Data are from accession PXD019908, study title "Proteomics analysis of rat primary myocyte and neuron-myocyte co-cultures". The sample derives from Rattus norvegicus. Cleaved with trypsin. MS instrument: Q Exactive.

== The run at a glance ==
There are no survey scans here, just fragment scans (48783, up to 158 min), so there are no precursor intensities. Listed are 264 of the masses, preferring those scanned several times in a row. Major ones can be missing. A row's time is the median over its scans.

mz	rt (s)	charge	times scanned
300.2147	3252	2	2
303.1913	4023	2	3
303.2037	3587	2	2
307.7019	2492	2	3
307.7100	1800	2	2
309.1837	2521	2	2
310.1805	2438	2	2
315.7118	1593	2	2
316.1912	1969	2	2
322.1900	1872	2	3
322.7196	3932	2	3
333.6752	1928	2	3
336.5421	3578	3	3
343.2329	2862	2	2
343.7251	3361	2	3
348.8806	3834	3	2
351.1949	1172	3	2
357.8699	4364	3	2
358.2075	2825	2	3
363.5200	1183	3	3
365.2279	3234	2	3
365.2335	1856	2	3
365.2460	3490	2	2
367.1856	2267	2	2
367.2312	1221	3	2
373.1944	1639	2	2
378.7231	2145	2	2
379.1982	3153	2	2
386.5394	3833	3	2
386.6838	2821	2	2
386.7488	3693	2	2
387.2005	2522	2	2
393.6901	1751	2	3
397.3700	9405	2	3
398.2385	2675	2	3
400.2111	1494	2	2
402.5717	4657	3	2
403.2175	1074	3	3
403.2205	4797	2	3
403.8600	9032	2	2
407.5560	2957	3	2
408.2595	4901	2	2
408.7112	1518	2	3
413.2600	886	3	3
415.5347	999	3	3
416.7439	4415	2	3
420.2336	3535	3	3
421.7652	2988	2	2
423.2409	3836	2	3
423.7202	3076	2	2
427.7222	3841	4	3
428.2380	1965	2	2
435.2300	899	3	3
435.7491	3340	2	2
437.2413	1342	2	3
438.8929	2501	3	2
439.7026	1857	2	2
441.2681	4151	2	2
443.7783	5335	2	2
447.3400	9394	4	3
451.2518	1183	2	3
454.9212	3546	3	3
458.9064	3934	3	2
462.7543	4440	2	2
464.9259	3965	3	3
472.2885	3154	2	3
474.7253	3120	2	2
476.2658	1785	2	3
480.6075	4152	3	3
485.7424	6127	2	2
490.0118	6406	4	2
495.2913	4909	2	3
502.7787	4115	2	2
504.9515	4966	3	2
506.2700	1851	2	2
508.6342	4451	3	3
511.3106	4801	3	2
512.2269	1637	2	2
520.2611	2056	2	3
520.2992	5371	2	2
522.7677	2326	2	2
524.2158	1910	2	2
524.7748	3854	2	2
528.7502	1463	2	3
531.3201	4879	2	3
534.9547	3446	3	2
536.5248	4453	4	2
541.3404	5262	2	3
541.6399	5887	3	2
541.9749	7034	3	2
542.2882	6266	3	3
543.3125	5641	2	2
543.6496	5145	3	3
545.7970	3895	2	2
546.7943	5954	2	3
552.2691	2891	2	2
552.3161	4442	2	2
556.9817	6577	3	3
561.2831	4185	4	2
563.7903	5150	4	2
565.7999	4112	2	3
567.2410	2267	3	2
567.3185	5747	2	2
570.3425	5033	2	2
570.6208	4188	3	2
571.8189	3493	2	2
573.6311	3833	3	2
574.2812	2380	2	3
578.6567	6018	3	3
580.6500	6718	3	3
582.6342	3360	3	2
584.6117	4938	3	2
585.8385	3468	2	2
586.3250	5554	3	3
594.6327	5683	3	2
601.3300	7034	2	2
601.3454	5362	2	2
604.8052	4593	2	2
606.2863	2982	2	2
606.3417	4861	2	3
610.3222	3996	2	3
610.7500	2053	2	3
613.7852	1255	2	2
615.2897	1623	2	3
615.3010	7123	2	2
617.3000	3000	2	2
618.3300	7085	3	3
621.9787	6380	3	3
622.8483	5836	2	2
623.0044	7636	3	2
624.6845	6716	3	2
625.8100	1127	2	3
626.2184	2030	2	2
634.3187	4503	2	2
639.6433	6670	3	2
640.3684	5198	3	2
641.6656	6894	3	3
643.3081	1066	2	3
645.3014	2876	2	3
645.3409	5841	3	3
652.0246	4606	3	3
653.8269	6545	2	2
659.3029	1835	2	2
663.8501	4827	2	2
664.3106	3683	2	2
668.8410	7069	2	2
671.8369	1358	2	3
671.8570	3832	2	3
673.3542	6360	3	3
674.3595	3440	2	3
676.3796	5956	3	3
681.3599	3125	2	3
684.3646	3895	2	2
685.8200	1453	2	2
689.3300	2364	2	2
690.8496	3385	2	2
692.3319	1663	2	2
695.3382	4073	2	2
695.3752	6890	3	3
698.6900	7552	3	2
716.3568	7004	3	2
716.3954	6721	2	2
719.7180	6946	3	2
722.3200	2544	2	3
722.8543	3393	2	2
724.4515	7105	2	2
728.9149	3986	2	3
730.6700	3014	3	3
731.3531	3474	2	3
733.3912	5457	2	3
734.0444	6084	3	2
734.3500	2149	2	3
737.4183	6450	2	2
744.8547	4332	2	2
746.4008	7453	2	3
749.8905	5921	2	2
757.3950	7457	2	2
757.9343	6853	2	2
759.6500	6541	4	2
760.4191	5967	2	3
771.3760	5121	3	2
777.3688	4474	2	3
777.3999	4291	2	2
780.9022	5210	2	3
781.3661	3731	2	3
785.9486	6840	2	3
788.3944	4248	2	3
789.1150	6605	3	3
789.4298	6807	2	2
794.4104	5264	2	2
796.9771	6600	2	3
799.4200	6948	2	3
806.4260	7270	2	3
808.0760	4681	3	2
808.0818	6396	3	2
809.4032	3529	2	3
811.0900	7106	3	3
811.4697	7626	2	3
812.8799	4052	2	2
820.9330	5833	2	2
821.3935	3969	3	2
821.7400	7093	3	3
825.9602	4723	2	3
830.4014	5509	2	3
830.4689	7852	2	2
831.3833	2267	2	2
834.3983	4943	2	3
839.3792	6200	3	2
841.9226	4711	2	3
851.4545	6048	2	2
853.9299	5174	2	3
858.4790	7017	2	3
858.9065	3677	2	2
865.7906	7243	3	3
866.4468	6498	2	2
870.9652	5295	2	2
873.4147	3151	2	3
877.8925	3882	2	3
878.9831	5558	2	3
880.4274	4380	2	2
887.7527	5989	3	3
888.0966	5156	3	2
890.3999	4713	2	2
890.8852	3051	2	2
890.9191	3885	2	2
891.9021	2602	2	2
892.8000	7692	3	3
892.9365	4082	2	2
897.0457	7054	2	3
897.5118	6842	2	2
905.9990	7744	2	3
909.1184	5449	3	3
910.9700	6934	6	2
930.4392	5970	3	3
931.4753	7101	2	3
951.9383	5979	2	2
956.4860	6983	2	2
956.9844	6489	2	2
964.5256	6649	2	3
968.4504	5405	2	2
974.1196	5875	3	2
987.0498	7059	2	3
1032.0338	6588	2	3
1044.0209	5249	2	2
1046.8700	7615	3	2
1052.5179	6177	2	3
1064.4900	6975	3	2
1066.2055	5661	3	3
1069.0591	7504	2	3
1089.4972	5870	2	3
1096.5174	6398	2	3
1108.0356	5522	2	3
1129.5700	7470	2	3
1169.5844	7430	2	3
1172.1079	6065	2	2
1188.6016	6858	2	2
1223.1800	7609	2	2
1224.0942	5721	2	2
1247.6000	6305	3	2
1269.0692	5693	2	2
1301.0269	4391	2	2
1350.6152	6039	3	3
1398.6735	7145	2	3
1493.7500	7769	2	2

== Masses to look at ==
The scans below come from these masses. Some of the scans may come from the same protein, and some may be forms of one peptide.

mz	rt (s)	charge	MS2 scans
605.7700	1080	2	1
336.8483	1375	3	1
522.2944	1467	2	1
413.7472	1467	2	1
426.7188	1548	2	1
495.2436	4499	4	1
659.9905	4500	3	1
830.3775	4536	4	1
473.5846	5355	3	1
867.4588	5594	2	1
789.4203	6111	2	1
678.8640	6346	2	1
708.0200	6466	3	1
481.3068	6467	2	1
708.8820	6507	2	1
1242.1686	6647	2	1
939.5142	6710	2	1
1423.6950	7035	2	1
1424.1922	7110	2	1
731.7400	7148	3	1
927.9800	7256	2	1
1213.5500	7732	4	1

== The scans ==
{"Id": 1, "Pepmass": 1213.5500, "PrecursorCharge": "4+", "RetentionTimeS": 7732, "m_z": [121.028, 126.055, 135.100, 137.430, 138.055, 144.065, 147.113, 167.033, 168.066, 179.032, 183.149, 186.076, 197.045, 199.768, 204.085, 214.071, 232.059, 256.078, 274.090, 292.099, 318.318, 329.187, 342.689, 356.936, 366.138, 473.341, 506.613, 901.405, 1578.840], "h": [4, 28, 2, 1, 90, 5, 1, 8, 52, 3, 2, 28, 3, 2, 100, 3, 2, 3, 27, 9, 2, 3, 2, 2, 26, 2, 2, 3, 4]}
Best match: no peptide assigned

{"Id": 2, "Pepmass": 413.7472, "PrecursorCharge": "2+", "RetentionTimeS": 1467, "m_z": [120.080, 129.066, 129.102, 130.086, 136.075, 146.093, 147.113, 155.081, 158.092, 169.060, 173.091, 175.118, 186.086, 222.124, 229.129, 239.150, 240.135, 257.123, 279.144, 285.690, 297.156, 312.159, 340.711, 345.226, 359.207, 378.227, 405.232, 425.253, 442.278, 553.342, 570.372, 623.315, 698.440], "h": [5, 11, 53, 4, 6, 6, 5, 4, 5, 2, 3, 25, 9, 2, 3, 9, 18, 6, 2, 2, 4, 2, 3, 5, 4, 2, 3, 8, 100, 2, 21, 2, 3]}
Best match: AGQKPGLR
Est. probability: 99%
Could also be: nothing close
Source protein: Vitamin K-dependent gamma-carboxylase (Ggcx, O88496)
Peak assignments:
y(4) 442.278
y(1) 175.118
y(5) 570.372
b(2) 129.066
internal-GQ 186.086
y(4)-NH3 425.253
b(3) 257.123
y(3) 345.226
y(1)-NH3 158.092
internal-PG 155.081
precursor-NH3++ 405.232
y(6) 698.440
a(3) 229.129
y(7)++ 378.227
y(5)++ 285.690
y(5)-NH3 553.342

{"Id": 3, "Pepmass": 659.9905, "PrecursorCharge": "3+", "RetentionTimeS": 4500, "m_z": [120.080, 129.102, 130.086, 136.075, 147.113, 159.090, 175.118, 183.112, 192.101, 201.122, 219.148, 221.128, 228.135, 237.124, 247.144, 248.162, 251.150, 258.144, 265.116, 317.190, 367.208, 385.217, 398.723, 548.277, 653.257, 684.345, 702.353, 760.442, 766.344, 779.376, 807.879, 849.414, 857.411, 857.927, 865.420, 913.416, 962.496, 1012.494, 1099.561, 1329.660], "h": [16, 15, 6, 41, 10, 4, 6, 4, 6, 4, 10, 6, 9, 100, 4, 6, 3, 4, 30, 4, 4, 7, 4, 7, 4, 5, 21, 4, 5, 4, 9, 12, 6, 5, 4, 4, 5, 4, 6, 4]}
Best match: TYVGPMTEHLFPGYHTK
Est. probability: 99%
Could also be: nothing close
Source protein: Multifunctional procollagen lysine hydroxylase and glycosyltransferase LH3 (Plod3, Q5U367)
Peak assignments:
a(2) 237.124
immonium Y 136.075
b(2) 265.116
y(6) 702.353
immonium F 120.080
y(1)-H2O 129.102
y(7) 849.414
y(1) 147.113
y(14)++ 807.879
y(3) 385.217
y(4) 548.277
y(15)++ 857.411
y(9) 1099.561
y(2) 248.162
y(1)-NH3 130.086
y(6)-H2O 684.345
y(8) 962.496
y(13)++ 779.376
y(3)-H2O 367.208
y(11) 1329.660
internal-HL 251.150

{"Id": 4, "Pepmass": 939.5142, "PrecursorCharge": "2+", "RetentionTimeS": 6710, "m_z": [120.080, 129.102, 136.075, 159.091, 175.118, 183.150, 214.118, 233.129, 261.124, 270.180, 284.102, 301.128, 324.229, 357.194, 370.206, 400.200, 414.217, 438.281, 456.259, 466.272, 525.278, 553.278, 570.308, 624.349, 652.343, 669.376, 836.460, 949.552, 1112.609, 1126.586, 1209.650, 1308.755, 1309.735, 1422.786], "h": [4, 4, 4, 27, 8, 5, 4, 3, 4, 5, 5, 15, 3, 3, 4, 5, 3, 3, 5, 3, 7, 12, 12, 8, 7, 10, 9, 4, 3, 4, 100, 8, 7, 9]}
Best match: VGLWNVPYISQAYVIR
Est. probability: 99%
Could also be: nothing close
Source protein: Multifunctional procollagen lysine hydroxylase and glycosyltransferase LH3 (Plod3, Q5U367)
Peak assignments:
y(10) 1209.650
immonium W 159.091
internal-WN 301.128
b(5)-NH3 553.278
b(5) 570.308
b(6) 669.376
y(12) 1422.786
y(7) 836.460
y(1) 175.118
y(11) 1308.755
b(6)-NH3 652.343
b(4) 456.259
internal-WNV 400.200
b(3) 270.180
internal-NV 214.118
internal-PY 261.124
a(2) 129.102
y(8) 949.552
immonium Y 136.075
y(9) 1112.609
internal-LWN 414.217
internal-PY-CO 233.129
y(8)-H2O++ 466.272
internal-GLW 357.194

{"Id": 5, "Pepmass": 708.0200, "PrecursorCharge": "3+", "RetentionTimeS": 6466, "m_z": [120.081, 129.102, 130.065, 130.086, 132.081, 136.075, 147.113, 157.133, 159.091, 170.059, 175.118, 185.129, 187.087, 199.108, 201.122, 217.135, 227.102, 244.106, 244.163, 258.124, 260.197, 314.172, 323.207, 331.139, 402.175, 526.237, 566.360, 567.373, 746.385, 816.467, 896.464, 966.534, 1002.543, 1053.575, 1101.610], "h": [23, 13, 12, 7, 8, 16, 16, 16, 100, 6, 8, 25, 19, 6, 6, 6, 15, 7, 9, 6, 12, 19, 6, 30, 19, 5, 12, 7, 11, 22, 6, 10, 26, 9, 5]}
Best match: SGWAIDPFGHSPTMTYLLK as its M+1 isotope
Est. probability: 90%
Could also be: nothing close
Source protein: Alpha-mannosidase 2 (Man2a1, P28494)
Peak assignments:
immonium W 159.091
b(3) 331.139
internal-AI 185.129
immonium F 120.081
b(4) 402.175
immonium Y 136.075
internal-AI-CO 157.133
y(1) 147.113
y(1)-H2O 129.102
y(2) 260.197
y(13)++ 746.385
y(8) 966.534
y(9) 1053.575
y(1)-NH3 130.086
internal-GW 244.106
internal-WA 258.124
internal-PT 199.108
internal-PFGHS 526.237

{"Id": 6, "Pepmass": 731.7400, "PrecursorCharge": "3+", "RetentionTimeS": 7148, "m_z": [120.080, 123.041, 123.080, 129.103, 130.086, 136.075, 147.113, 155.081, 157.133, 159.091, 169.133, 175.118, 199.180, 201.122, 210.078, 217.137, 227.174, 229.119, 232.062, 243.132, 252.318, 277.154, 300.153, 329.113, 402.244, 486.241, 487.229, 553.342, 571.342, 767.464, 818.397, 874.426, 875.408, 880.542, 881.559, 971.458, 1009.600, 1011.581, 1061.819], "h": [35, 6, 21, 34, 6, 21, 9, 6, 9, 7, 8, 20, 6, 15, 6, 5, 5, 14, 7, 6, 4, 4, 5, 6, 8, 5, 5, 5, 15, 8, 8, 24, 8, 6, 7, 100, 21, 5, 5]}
Best match: DTLKLPVLEVLPGGGWDNLR as its M+1 isotope
Est. probability: 90%
Could also be: nothing close
Source protein: Macrophage-expressed gene 1 protein (Mpeg1, A0A8I6AL73)
Peak assignments:
y(9) 971.458
y(8) 874.426
b(9) 1009.600
y(1) 175.118
b(5) 571.342
internal-EV-CO 201.122
internal-EV 229.119
y(3) 402.244
b(7) 767.464
immonium W 159.091
internal-LE 243.132
b(8) 880.542
internal-PG 155.081
y(9)++ 486.241
b(5)-H2O 553.342

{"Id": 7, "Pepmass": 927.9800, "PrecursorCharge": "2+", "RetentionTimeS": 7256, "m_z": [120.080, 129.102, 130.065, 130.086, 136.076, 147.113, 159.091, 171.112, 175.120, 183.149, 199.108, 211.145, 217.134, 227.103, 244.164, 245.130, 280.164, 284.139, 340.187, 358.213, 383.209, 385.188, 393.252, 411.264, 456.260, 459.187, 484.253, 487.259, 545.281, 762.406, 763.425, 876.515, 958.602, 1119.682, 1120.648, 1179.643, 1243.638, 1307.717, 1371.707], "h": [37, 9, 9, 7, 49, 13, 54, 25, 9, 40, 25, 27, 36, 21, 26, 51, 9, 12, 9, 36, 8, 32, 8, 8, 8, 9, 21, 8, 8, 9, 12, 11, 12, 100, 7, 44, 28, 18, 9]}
Best match: TPWVQPLLM[Oxidation]DLSPWR
Est. probability: 90%
Could also be: nothing close
Source protein: Vitamin K-dependent gamma-carboxylase (Ggcx, O88496)
Peak assignments:
immonium W 159.091
y(10)-CH4SO 1179.643
b(3) 385.188
y(10) 1243.638
a(2) 171.112
b(2) 199.108
b(4) 484.253
y(11)-CH4SO 1307.717
y(1) 175.120
y(11) 1371.707
y(4) 545.281
a(4) 456.260
internal-PWV 383.209

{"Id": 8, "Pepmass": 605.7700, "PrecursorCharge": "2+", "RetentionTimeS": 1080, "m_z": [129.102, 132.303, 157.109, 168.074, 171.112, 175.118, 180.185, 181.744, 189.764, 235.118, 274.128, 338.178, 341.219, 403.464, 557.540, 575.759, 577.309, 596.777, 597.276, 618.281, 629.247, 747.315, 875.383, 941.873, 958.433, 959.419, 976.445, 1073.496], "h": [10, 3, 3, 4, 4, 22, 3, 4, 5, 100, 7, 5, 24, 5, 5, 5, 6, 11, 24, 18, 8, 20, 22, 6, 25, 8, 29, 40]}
Best match: HPTQEGEQER
Est. probability: 90%
Could also be: nothing close
Source protein: Solute carrier family 35 member F6 (Slc35f6, Q5RKH7)
Peak assignments:
b(2) 235.118
y(9) 1073.496
y(7) 875.383
y(1) 175.118
y(6) 747.315
y(5) 618.281
y(1)-H2O 157.109

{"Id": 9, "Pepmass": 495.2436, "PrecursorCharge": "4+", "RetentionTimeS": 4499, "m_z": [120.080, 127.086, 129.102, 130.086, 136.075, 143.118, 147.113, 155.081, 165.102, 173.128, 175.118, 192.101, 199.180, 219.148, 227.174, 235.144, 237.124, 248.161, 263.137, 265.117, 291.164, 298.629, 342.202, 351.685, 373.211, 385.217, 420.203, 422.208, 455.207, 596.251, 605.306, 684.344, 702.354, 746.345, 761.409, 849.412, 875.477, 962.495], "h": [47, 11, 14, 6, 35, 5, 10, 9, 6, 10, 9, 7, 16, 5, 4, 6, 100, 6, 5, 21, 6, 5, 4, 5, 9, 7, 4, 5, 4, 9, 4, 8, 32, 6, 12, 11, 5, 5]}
Same neutral mass as scan 3, at another charge and at about the same time. The peaks in common include that scan's b(2), y(1), y(2), y(3), y(6), y(7) and y(8).
Best match: TYVGPMTEHLFPGYHTK
Est. probability: 99%
Could also be: nothing close
Source protein: Multifunctional procollagen lysine hydroxylase and glycosyltransferase LH3 (Plod3, Q5U367)
Peak assignments:
a(2) 237.124
immonium F 120.080
immonium Y 136.075
y(6) 702.354
b(2) 265.117
y(1)-H2O 129.102
internal-GP-CO 127.086
y(7) 849.412
y(1) 147.113
internal-GP 155.081
internal-PMTEH 596.251
y(6)-H2O 684.344
y(3) 385.217
internal-YV-CO 235.144
y(1)-NH3 130.086
y(2) 248.161
y(8) 962.495
y(6)++ 351.685
internal-YV 263.137
y(5) 605.306

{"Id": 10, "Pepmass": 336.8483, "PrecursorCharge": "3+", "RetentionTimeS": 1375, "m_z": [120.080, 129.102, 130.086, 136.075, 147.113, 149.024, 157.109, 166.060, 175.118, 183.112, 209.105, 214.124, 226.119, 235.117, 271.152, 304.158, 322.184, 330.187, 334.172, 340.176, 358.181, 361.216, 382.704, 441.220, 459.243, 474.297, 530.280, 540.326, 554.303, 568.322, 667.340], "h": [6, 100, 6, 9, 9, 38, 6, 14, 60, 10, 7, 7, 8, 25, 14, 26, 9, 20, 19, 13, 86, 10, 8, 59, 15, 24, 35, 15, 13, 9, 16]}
Best match: RNSPLHER
Est. probability: 99%
Could also be: nothing close
Source protein: Vitamin K-dependent gamma-carboxylase (Ggcx, O88496)
Peak assignments:
b(3) 358.181
y(1) 175.118
y(3) 441.220
y(2) 304.158
a(3) 330.187
a(5) 540.326
b(2) 271.152
b(3)-H2O 340.176
y(4) 554.303
b(5) 568.322
y(1)-H2O 157.109

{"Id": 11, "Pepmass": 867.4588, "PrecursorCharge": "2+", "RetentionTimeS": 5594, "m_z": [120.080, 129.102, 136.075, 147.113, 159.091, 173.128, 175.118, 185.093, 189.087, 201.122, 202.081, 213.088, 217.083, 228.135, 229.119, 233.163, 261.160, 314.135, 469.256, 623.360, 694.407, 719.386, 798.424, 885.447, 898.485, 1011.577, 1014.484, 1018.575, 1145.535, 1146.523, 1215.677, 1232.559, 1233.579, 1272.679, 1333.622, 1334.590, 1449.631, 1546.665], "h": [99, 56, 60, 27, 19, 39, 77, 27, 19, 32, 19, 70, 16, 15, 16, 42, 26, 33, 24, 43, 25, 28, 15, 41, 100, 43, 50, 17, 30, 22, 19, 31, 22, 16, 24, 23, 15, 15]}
Best match: FLNSGGFIGFAPTIHR
Est. probability: 99%
Could also be: nothing close
Source protein: Multifunctional procollagen lysine hydroxylase and glycosyltransferase LH3 (Plod3, Q5U367)
Peak assignments:
y(8) 898.485
immonium F 120.080
y(1) 175.118
y(5) 623.360
y(9) 1011.577
a(2) 233.163
b(2) 261.160
y(6) 694.407
internal-SGG 202.081
y(11) 1215.677
y(12) 1272.679

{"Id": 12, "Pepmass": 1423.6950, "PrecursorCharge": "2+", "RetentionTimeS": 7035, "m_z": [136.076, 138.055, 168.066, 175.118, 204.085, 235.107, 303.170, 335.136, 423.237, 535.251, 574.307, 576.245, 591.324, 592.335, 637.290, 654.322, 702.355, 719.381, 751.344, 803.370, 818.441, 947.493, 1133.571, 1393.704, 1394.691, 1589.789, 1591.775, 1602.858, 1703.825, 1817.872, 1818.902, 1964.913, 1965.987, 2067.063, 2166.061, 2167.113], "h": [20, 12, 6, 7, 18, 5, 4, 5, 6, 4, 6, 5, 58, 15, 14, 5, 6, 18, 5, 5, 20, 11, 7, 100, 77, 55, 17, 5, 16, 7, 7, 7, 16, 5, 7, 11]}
Best match: AYYNGISLFNNPVPYWEVQPATFR
Est. probability: 99%
Could also be: nothing close
Source protein: Biglycan (Bgn, P47853)
Peak assignments:
y(11) 1393.704
y(5) 591.324
y(13) 1589.789
immonium Y 136.076
y(7) 818.441
y(6) 719.381
y(14) 1703.825
y(8) 947.493
y(9) 1133.571
y(15) 1817.872
y(1) 175.118
y(5)-NH3 574.307
y(6)-NH3 702.355
y(3) 423.237
internal-YNG 335.136
b(7)-H2O 751.344
internal-PYWEVQ 803.370
internal-PYWE 576.245
b(2) 235.107

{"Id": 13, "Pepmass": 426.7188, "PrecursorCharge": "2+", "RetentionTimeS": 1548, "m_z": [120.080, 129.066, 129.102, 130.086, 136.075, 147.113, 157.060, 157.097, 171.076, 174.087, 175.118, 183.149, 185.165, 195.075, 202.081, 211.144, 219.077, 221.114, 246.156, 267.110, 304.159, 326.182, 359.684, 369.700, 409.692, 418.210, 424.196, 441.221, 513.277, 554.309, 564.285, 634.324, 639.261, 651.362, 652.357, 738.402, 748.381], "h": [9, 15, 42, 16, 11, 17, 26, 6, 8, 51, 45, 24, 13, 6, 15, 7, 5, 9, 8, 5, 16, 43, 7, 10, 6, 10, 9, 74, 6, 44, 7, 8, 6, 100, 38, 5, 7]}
Relative to scan 10, the neutral mass is about 156.10 Da lighter. The peaks in common include scan 10's y(1), y(2), y(3) and y(4). Shifted by that mass: scan 10's b(3) to 202.081 (b(2) here).
Best match: NSPLHER
Est. probability: 99%
Could also be: nothing close
Source protein: Vitamin K-dependent gamma-carboxylase (Ggcx, O88496)
Peak assignments:
y(5) 651.362
y(3) 441.221
a(2) 174.087
y(1) 175.118
y(4) 554.309
y(5)++ 326.182
internal-PL-CO 183.149
y(2) 304.159
b(2) 202.081
y(6)++ 369.700
precursor-NH3++ 418.210
y(3)-NH3 424.196
y(5)-NH3 634.324
internal-PL 211.144
internal-HE 267.110
y(6) 738.402

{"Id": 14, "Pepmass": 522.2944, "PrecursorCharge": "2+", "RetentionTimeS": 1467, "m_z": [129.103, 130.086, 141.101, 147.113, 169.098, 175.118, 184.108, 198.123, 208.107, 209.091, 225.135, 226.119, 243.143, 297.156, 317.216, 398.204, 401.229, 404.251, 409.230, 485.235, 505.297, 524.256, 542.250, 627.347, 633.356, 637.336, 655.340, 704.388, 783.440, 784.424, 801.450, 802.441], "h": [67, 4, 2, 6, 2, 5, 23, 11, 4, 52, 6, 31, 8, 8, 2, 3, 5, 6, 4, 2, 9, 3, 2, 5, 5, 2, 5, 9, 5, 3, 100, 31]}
Best match: NKPAQTSGLK
Est. probability: 99%
Could also be: nothing close
Source protein: a variant or close relative of Vitamin K-dependent gamma-carboxylase (Ggcx, O88496)
Peak assignments:
y(8) 801.450
y(1)-H2O 129.103
b(2)-NH3 226.119
y(7) 704.388
y(5) 505.297
internal-PAQ 297.156
b(2) 243.143
y(1) 147.113
y(4) 404.251
b(2)-H2O 225.135
y(8)-H2O 783.440
y(8)++ 401.229
y(6) 633.356
y(1)-NH3 130.086
y(8)-NH3 784.424
internal-PAQT 398.204
internal-PA 169.098
y(3) 317.216
internal-PAQTS 485.235
internal-PA-CO 141.101

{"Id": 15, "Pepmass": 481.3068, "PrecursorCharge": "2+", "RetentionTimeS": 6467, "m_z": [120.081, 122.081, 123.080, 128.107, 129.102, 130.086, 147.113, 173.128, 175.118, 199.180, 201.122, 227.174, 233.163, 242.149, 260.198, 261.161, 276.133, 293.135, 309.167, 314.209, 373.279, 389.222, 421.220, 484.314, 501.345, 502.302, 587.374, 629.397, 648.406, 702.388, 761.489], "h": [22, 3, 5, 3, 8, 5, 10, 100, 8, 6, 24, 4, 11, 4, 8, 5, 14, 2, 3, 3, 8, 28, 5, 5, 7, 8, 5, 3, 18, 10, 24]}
Best match: SLLFQLLK
Est. probability: 99%
Could also be: nothing close
Source protein: Cyclin-dependent kinase 5 (Cdk5, Q03114)
Peak assignments:
a(2) 173.128
b(2) 201.122
y(6) 761.489
immonium F 120.081
y(5) 648.406
internal-FQ 276.133
internal-LF-CO 233.163
y(1) 147.113
y(3) 373.279
y(1)-H2O 129.102
y(2) 260.198
internal-LLFQ 502.302
y(4) 501.345
internal-LL-CO 199.180
internal-LF 261.161
y(4)-NH3 484.314
y(1)-NH3 130.086
internal-LL 227.174
internal-QL 242.149
b(3) 314.209

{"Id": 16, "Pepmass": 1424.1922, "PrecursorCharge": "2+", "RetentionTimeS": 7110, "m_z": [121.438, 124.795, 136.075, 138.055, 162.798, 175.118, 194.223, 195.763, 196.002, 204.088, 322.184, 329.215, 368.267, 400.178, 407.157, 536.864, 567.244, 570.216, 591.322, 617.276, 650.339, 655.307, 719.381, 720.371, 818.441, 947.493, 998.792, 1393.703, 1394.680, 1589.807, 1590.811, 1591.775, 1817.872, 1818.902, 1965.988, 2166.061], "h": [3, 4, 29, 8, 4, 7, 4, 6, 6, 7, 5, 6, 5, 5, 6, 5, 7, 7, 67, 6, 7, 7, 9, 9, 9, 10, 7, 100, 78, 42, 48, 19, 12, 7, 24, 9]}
Relative to scan 12, this peptide measures about 0.99 Da heavier. Shared peaks include that scan's y(1), y(5), y(6), y(7), y(8), y(11), y(13) and y(15).
Best match: AYYN[Deamidated]GISLFNNPVPYWEVQPATFR
Est. probability: 75%
Could also be: AYYNGISLFNN[Deamidated]PVPYWEVQPATFR, 5%
Source protein: Biglycan (Bgn, P47853), if the peptide is right
Peak assignments, taking the likeliest candidate:
y(11) 1393.703
y(5) 591.322
y(13) iso1 1590.811
y(13) 1589.807
immonium Y 136.075
y(15) 1817.872
y(8) 947.493
y(7) 818.441
y(6) 719.381
y(1) 175.118
b(5) 570.216
y(2) 322.184

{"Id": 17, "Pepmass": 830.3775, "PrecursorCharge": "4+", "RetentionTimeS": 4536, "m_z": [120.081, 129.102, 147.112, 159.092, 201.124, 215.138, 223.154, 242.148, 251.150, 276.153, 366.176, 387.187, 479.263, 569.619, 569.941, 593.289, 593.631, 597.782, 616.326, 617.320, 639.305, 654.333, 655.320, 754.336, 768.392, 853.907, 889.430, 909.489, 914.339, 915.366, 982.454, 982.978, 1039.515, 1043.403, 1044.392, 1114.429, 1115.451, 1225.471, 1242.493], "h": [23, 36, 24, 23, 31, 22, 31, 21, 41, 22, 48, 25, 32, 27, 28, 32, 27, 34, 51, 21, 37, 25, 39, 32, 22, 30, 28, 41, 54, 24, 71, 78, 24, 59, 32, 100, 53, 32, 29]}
Best match: HIDIHPENTHILDGNAADLQAEC[Carbamidomethyl]DSFEEK
Est. probability: 99%
Could also be: nothing close
Source protein: Glucosamine-6-phosphate isomerase (Gnpda1, A0A8I6AB87)
Peak assignments:
y(9) 1114.429
b(18)++ 982.454
y(8) 1043.403
y(7) 914.339
b(5) 616.326
b(3) 366.176
b(2) 251.150
b(18)+++ 655.320
y(5) 639.305
y(1)-H2O 129.102
b(10)++ 597.782
y(10)-NH3 1225.471
b(16)+++ 593.289
b(4) 479.263
y(6) 754.336
a(2) 223.154
b(15)++ 853.907
y(10) 1242.493
b(16)++ 889.430
b(15)+++ 569.619
y(3)-H2O 387.187
b(11)++ 654.333
b(9)-H2O 1039.515
y(1) 147.112
immonium F 120.081
y(2) 276.153
b(13)++ 768.392
internal-LQ 242.148

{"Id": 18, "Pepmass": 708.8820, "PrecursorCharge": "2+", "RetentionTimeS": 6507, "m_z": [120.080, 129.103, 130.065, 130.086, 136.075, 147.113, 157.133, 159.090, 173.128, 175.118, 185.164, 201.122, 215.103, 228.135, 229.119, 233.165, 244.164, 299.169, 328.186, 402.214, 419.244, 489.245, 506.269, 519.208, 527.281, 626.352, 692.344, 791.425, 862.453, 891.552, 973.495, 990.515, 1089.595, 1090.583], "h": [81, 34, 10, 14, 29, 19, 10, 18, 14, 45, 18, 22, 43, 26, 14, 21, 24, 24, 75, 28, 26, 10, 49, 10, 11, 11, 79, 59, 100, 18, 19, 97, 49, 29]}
Best match: VDIVQAVWSPFR
Est. probability: 99%
Could also be: nothing close
Source protein: Vitamin K-dependent gamma-carboxylase (Ggcx, O88496)
Peak assignments:
y(7) 862.453
y(8) 990.515
immonium F 120.080
y(5) 692.344
b(3) 328.186
y(6) 791.425
y(9) 1089.595
y(4) 506.269
y(1) 175.118
b(2) 215.103
y(3)-NH3 402.214
y(3) 419.244
internal-VQ 228.135
internal-VQA 299.169
internal-DI-CO 201.122
y(8)-NH3 973.495
immonium W 159.090
internal-DI 229.119
b(6) 626.352
y(4)-NH3 489.245

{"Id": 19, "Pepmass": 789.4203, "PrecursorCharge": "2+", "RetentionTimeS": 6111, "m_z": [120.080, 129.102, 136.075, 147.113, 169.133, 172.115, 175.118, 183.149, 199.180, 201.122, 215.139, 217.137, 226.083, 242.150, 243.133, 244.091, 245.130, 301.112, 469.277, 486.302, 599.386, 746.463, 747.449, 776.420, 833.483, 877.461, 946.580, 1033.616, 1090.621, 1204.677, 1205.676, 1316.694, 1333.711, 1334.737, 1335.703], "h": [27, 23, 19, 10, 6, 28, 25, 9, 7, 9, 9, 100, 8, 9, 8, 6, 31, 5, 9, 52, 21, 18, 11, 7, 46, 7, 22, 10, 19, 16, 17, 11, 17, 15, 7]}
Best match: MIENGSLSFLPTLR
Est. probability: 99%
Could also be: nothing close
Source protein: Biglycan (Bgn, P47853)
Peak assignments:
a(2) 217.137
y(4) 486.302
y(7) 833.483
b(2) 245.130
immonium F 120.080
y(1) 175.118
y(8) 946.580
y(5) 599.386
y(10) 1090.621
y(6) 746.463
y(12) 1333.711
y(11) iso1 1205.676
y(11) 1204.677
y(12)-NH3 1316.694
y(9) 1033.616
y(4)-NH3 469.277
internal-TL 215.139
internal-SL 201.122
internal-IE 243.133
internal-EN-H2O 226.083
internal-EN 244.091
internal-ENG 301.112

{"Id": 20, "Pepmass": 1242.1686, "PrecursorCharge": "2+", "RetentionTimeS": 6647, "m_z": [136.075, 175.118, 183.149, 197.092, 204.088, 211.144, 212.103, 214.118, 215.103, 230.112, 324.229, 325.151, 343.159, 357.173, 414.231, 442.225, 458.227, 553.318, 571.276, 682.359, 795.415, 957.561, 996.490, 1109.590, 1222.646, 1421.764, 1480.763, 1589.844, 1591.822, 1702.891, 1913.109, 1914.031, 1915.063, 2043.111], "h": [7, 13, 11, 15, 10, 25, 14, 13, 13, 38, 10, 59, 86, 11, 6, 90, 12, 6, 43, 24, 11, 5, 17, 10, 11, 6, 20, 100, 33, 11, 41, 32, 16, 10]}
Best match: [Acetyl]-ATQVEPLLPAGAALLQADEHGLAR
Est. probability: 99%
Could also be: nothing close
Source protein: La ribonucleoprotein 1, translational regulator (Larp1, A0A8I6GJC3)
Peak assignments:
y(16) 1589.844
b(4) 442.225
b(3) 343.159
b(3)-H2O 325.151
b(5) 571.276
internal-TQ 230.112
internal-PL 211.144
y(6) 682.359
y(9) 996.490
b(2)-H2O 197.092
internal-TQ-H2O 212.103
b(2) 215.103
y(1) 175.118
internal-PL-CO 183.149
y(11) 1222.646
y(16)++ 795.415
y(17) 1702.891
internal-QVE 357.173
internal-PLL 324.229
y(10) 1109.590
y(14) 1421.764
a(4) 414.231
y(5) 553.318

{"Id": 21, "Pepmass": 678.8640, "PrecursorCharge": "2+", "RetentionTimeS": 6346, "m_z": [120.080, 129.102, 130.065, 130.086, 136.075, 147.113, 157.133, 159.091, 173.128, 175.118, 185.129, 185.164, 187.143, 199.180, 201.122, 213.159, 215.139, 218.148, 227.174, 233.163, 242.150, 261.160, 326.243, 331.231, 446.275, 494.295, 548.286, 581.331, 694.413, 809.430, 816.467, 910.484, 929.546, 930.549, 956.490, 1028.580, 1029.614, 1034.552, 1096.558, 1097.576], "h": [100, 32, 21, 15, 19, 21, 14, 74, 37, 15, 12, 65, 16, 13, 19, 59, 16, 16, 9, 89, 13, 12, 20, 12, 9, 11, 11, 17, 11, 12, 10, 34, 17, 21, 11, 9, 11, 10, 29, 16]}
Best match: FIWSEISYLAK
Est. probability: 99%
Could also be: nothing close
Source protein: Alpha-mannosidase 2 (Man2a1, P28494)
Peak assignments:
immonium F 120.080
a(2) 233.163
immonium W 159.091
y(8) 910.484
y(1)-H2O 129.102
y(9) 1096.558
y(1) 147.113
y(2)-NH3 201.122
immonium Y 136.075
y(5) 581.331
y(2) 218.148
y(1)-NH3 130.086
internal-LA-CO 157.133
y(3) 331.231
b(2) 261.160
internal-LA 185.129
y(6) 694.413
y(4) 494.295

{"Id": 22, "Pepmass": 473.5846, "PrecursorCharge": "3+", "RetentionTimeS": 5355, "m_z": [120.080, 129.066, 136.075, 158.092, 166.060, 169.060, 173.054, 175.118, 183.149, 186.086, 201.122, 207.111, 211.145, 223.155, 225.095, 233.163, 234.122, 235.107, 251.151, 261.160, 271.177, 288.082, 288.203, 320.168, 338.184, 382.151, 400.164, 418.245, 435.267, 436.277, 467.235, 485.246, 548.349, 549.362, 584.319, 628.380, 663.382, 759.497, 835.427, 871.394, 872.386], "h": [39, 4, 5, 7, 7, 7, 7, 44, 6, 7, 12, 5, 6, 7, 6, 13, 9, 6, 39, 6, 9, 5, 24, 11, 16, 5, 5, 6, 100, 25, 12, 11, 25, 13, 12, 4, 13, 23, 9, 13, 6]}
Best match: LHSFVGDDIFLR
Est. probability: 99%
Could also be: nothing close
Source protein: Glycogen phosphorylase, liver form (Pygl, P09811)
Peak assignments:
y(3) 435.267
y(1) 175.118
b(2) 251.151
immonium F 120.080
y(4) 548.349
y(2) 288.203
b(3) 338.184
b(8) 871.394
y(5) 663.382
internal-IF-CO 233.163
b(5) 584.319
b(4)-H2O 467.235
b(4) 485.246
b(3)-H2O 320.168
y(2)-NH3 271.177
y(7) 835.427
b(4)-H2O++ 234.122
internal-GD 173.054
a(2) 223.155
y(1)-NH3 158.092
internal-IF 261.160
y(3)-NH3 418.245
internal-SF 235.107
internal-SF-CO 207.111
internal-GDD 288.082

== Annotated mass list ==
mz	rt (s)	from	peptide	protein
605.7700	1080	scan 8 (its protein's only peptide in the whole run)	HPTQEGEQER	Slc35f6 (rests on one peptide)
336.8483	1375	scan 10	RNSPLHER	Ggcx
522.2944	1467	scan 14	NKPAQTSGLK	a variant or close relative of Ggcx
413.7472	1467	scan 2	AGQKPGLR	Ggcx
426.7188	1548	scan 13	NSPLHER	Ggcx
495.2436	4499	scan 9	TYVGPMTEHLFPGYHTK	Plod3
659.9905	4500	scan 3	TYVGPMTEHLFPGYHTK	Plod3
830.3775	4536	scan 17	HIDIHPENTHILDGNAADLQAEC[Carbamidomethyl]DSFEEK	Gnpda1
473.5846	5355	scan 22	LHSFVGDDIFLR	Pygl
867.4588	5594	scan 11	FLNSGGFIGFAPTIHR	Plod3
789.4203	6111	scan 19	MIENGSLSFLPTLR	Bgn
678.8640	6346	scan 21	FIWSEISYLAK	Man2a1
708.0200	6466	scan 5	SGWAIDPFGHSPTMTYLLK as its M+1 isotope	Man2a1
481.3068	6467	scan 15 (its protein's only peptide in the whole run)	SLLFQLLK	Cdk5 (rests on one peptide)
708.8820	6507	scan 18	VDIVQAVWSPFR	Ggcx
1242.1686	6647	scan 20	[Acetyl]-ATQVEPLLPAGAALLQADEHGLAR	Larp1
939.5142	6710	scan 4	VGLWNVPYISQAYVIR	Plod3
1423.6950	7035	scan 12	AYYNGISLFNNPVPYWEVQPATFR	Bgn
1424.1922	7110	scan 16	AYYN[Deamidated]GISLFNNPVPYWEVQPATFR (uncertain)	Bgn, if the peptide is right
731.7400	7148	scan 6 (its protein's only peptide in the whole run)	DTLKLPVLEVLPGGGWDNLR as its M+1 isotope	Mpeg1 (rests on one peptide)
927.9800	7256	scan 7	TPWVQPLLM[Oxidation]DLSPWR	Ggcx
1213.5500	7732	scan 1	unknown	-

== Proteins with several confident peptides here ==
- Scans 2, 7, 10, 13, 14 and 18: 6 peptides of Vitamin K-dependent gamma-carboxylase (Ggcx, O88496) or of its close relatives.
- Scans 3, 4, 9 and 11: 3 peptides of Multifunctional procollagen lysine hydroxylase and glycosyltransferase LH3 (Plod3, Q5U367). These scans cover residues 166-181, 456-471 and 632-648 of its 741 residues.
- Scans 5 and 21: 2 peptides of Alpha-mannosidase 2 (Man2a1, P28494). These scans cover residues 210-220 and 283-301 of its 1148 residues.
- Scans 12 and 19: 2 peptides of Biglycan (Bgn, P47853). These scans cover residues 268-281 and 331-354 of its 369 residues. Scan 16 may belong here too.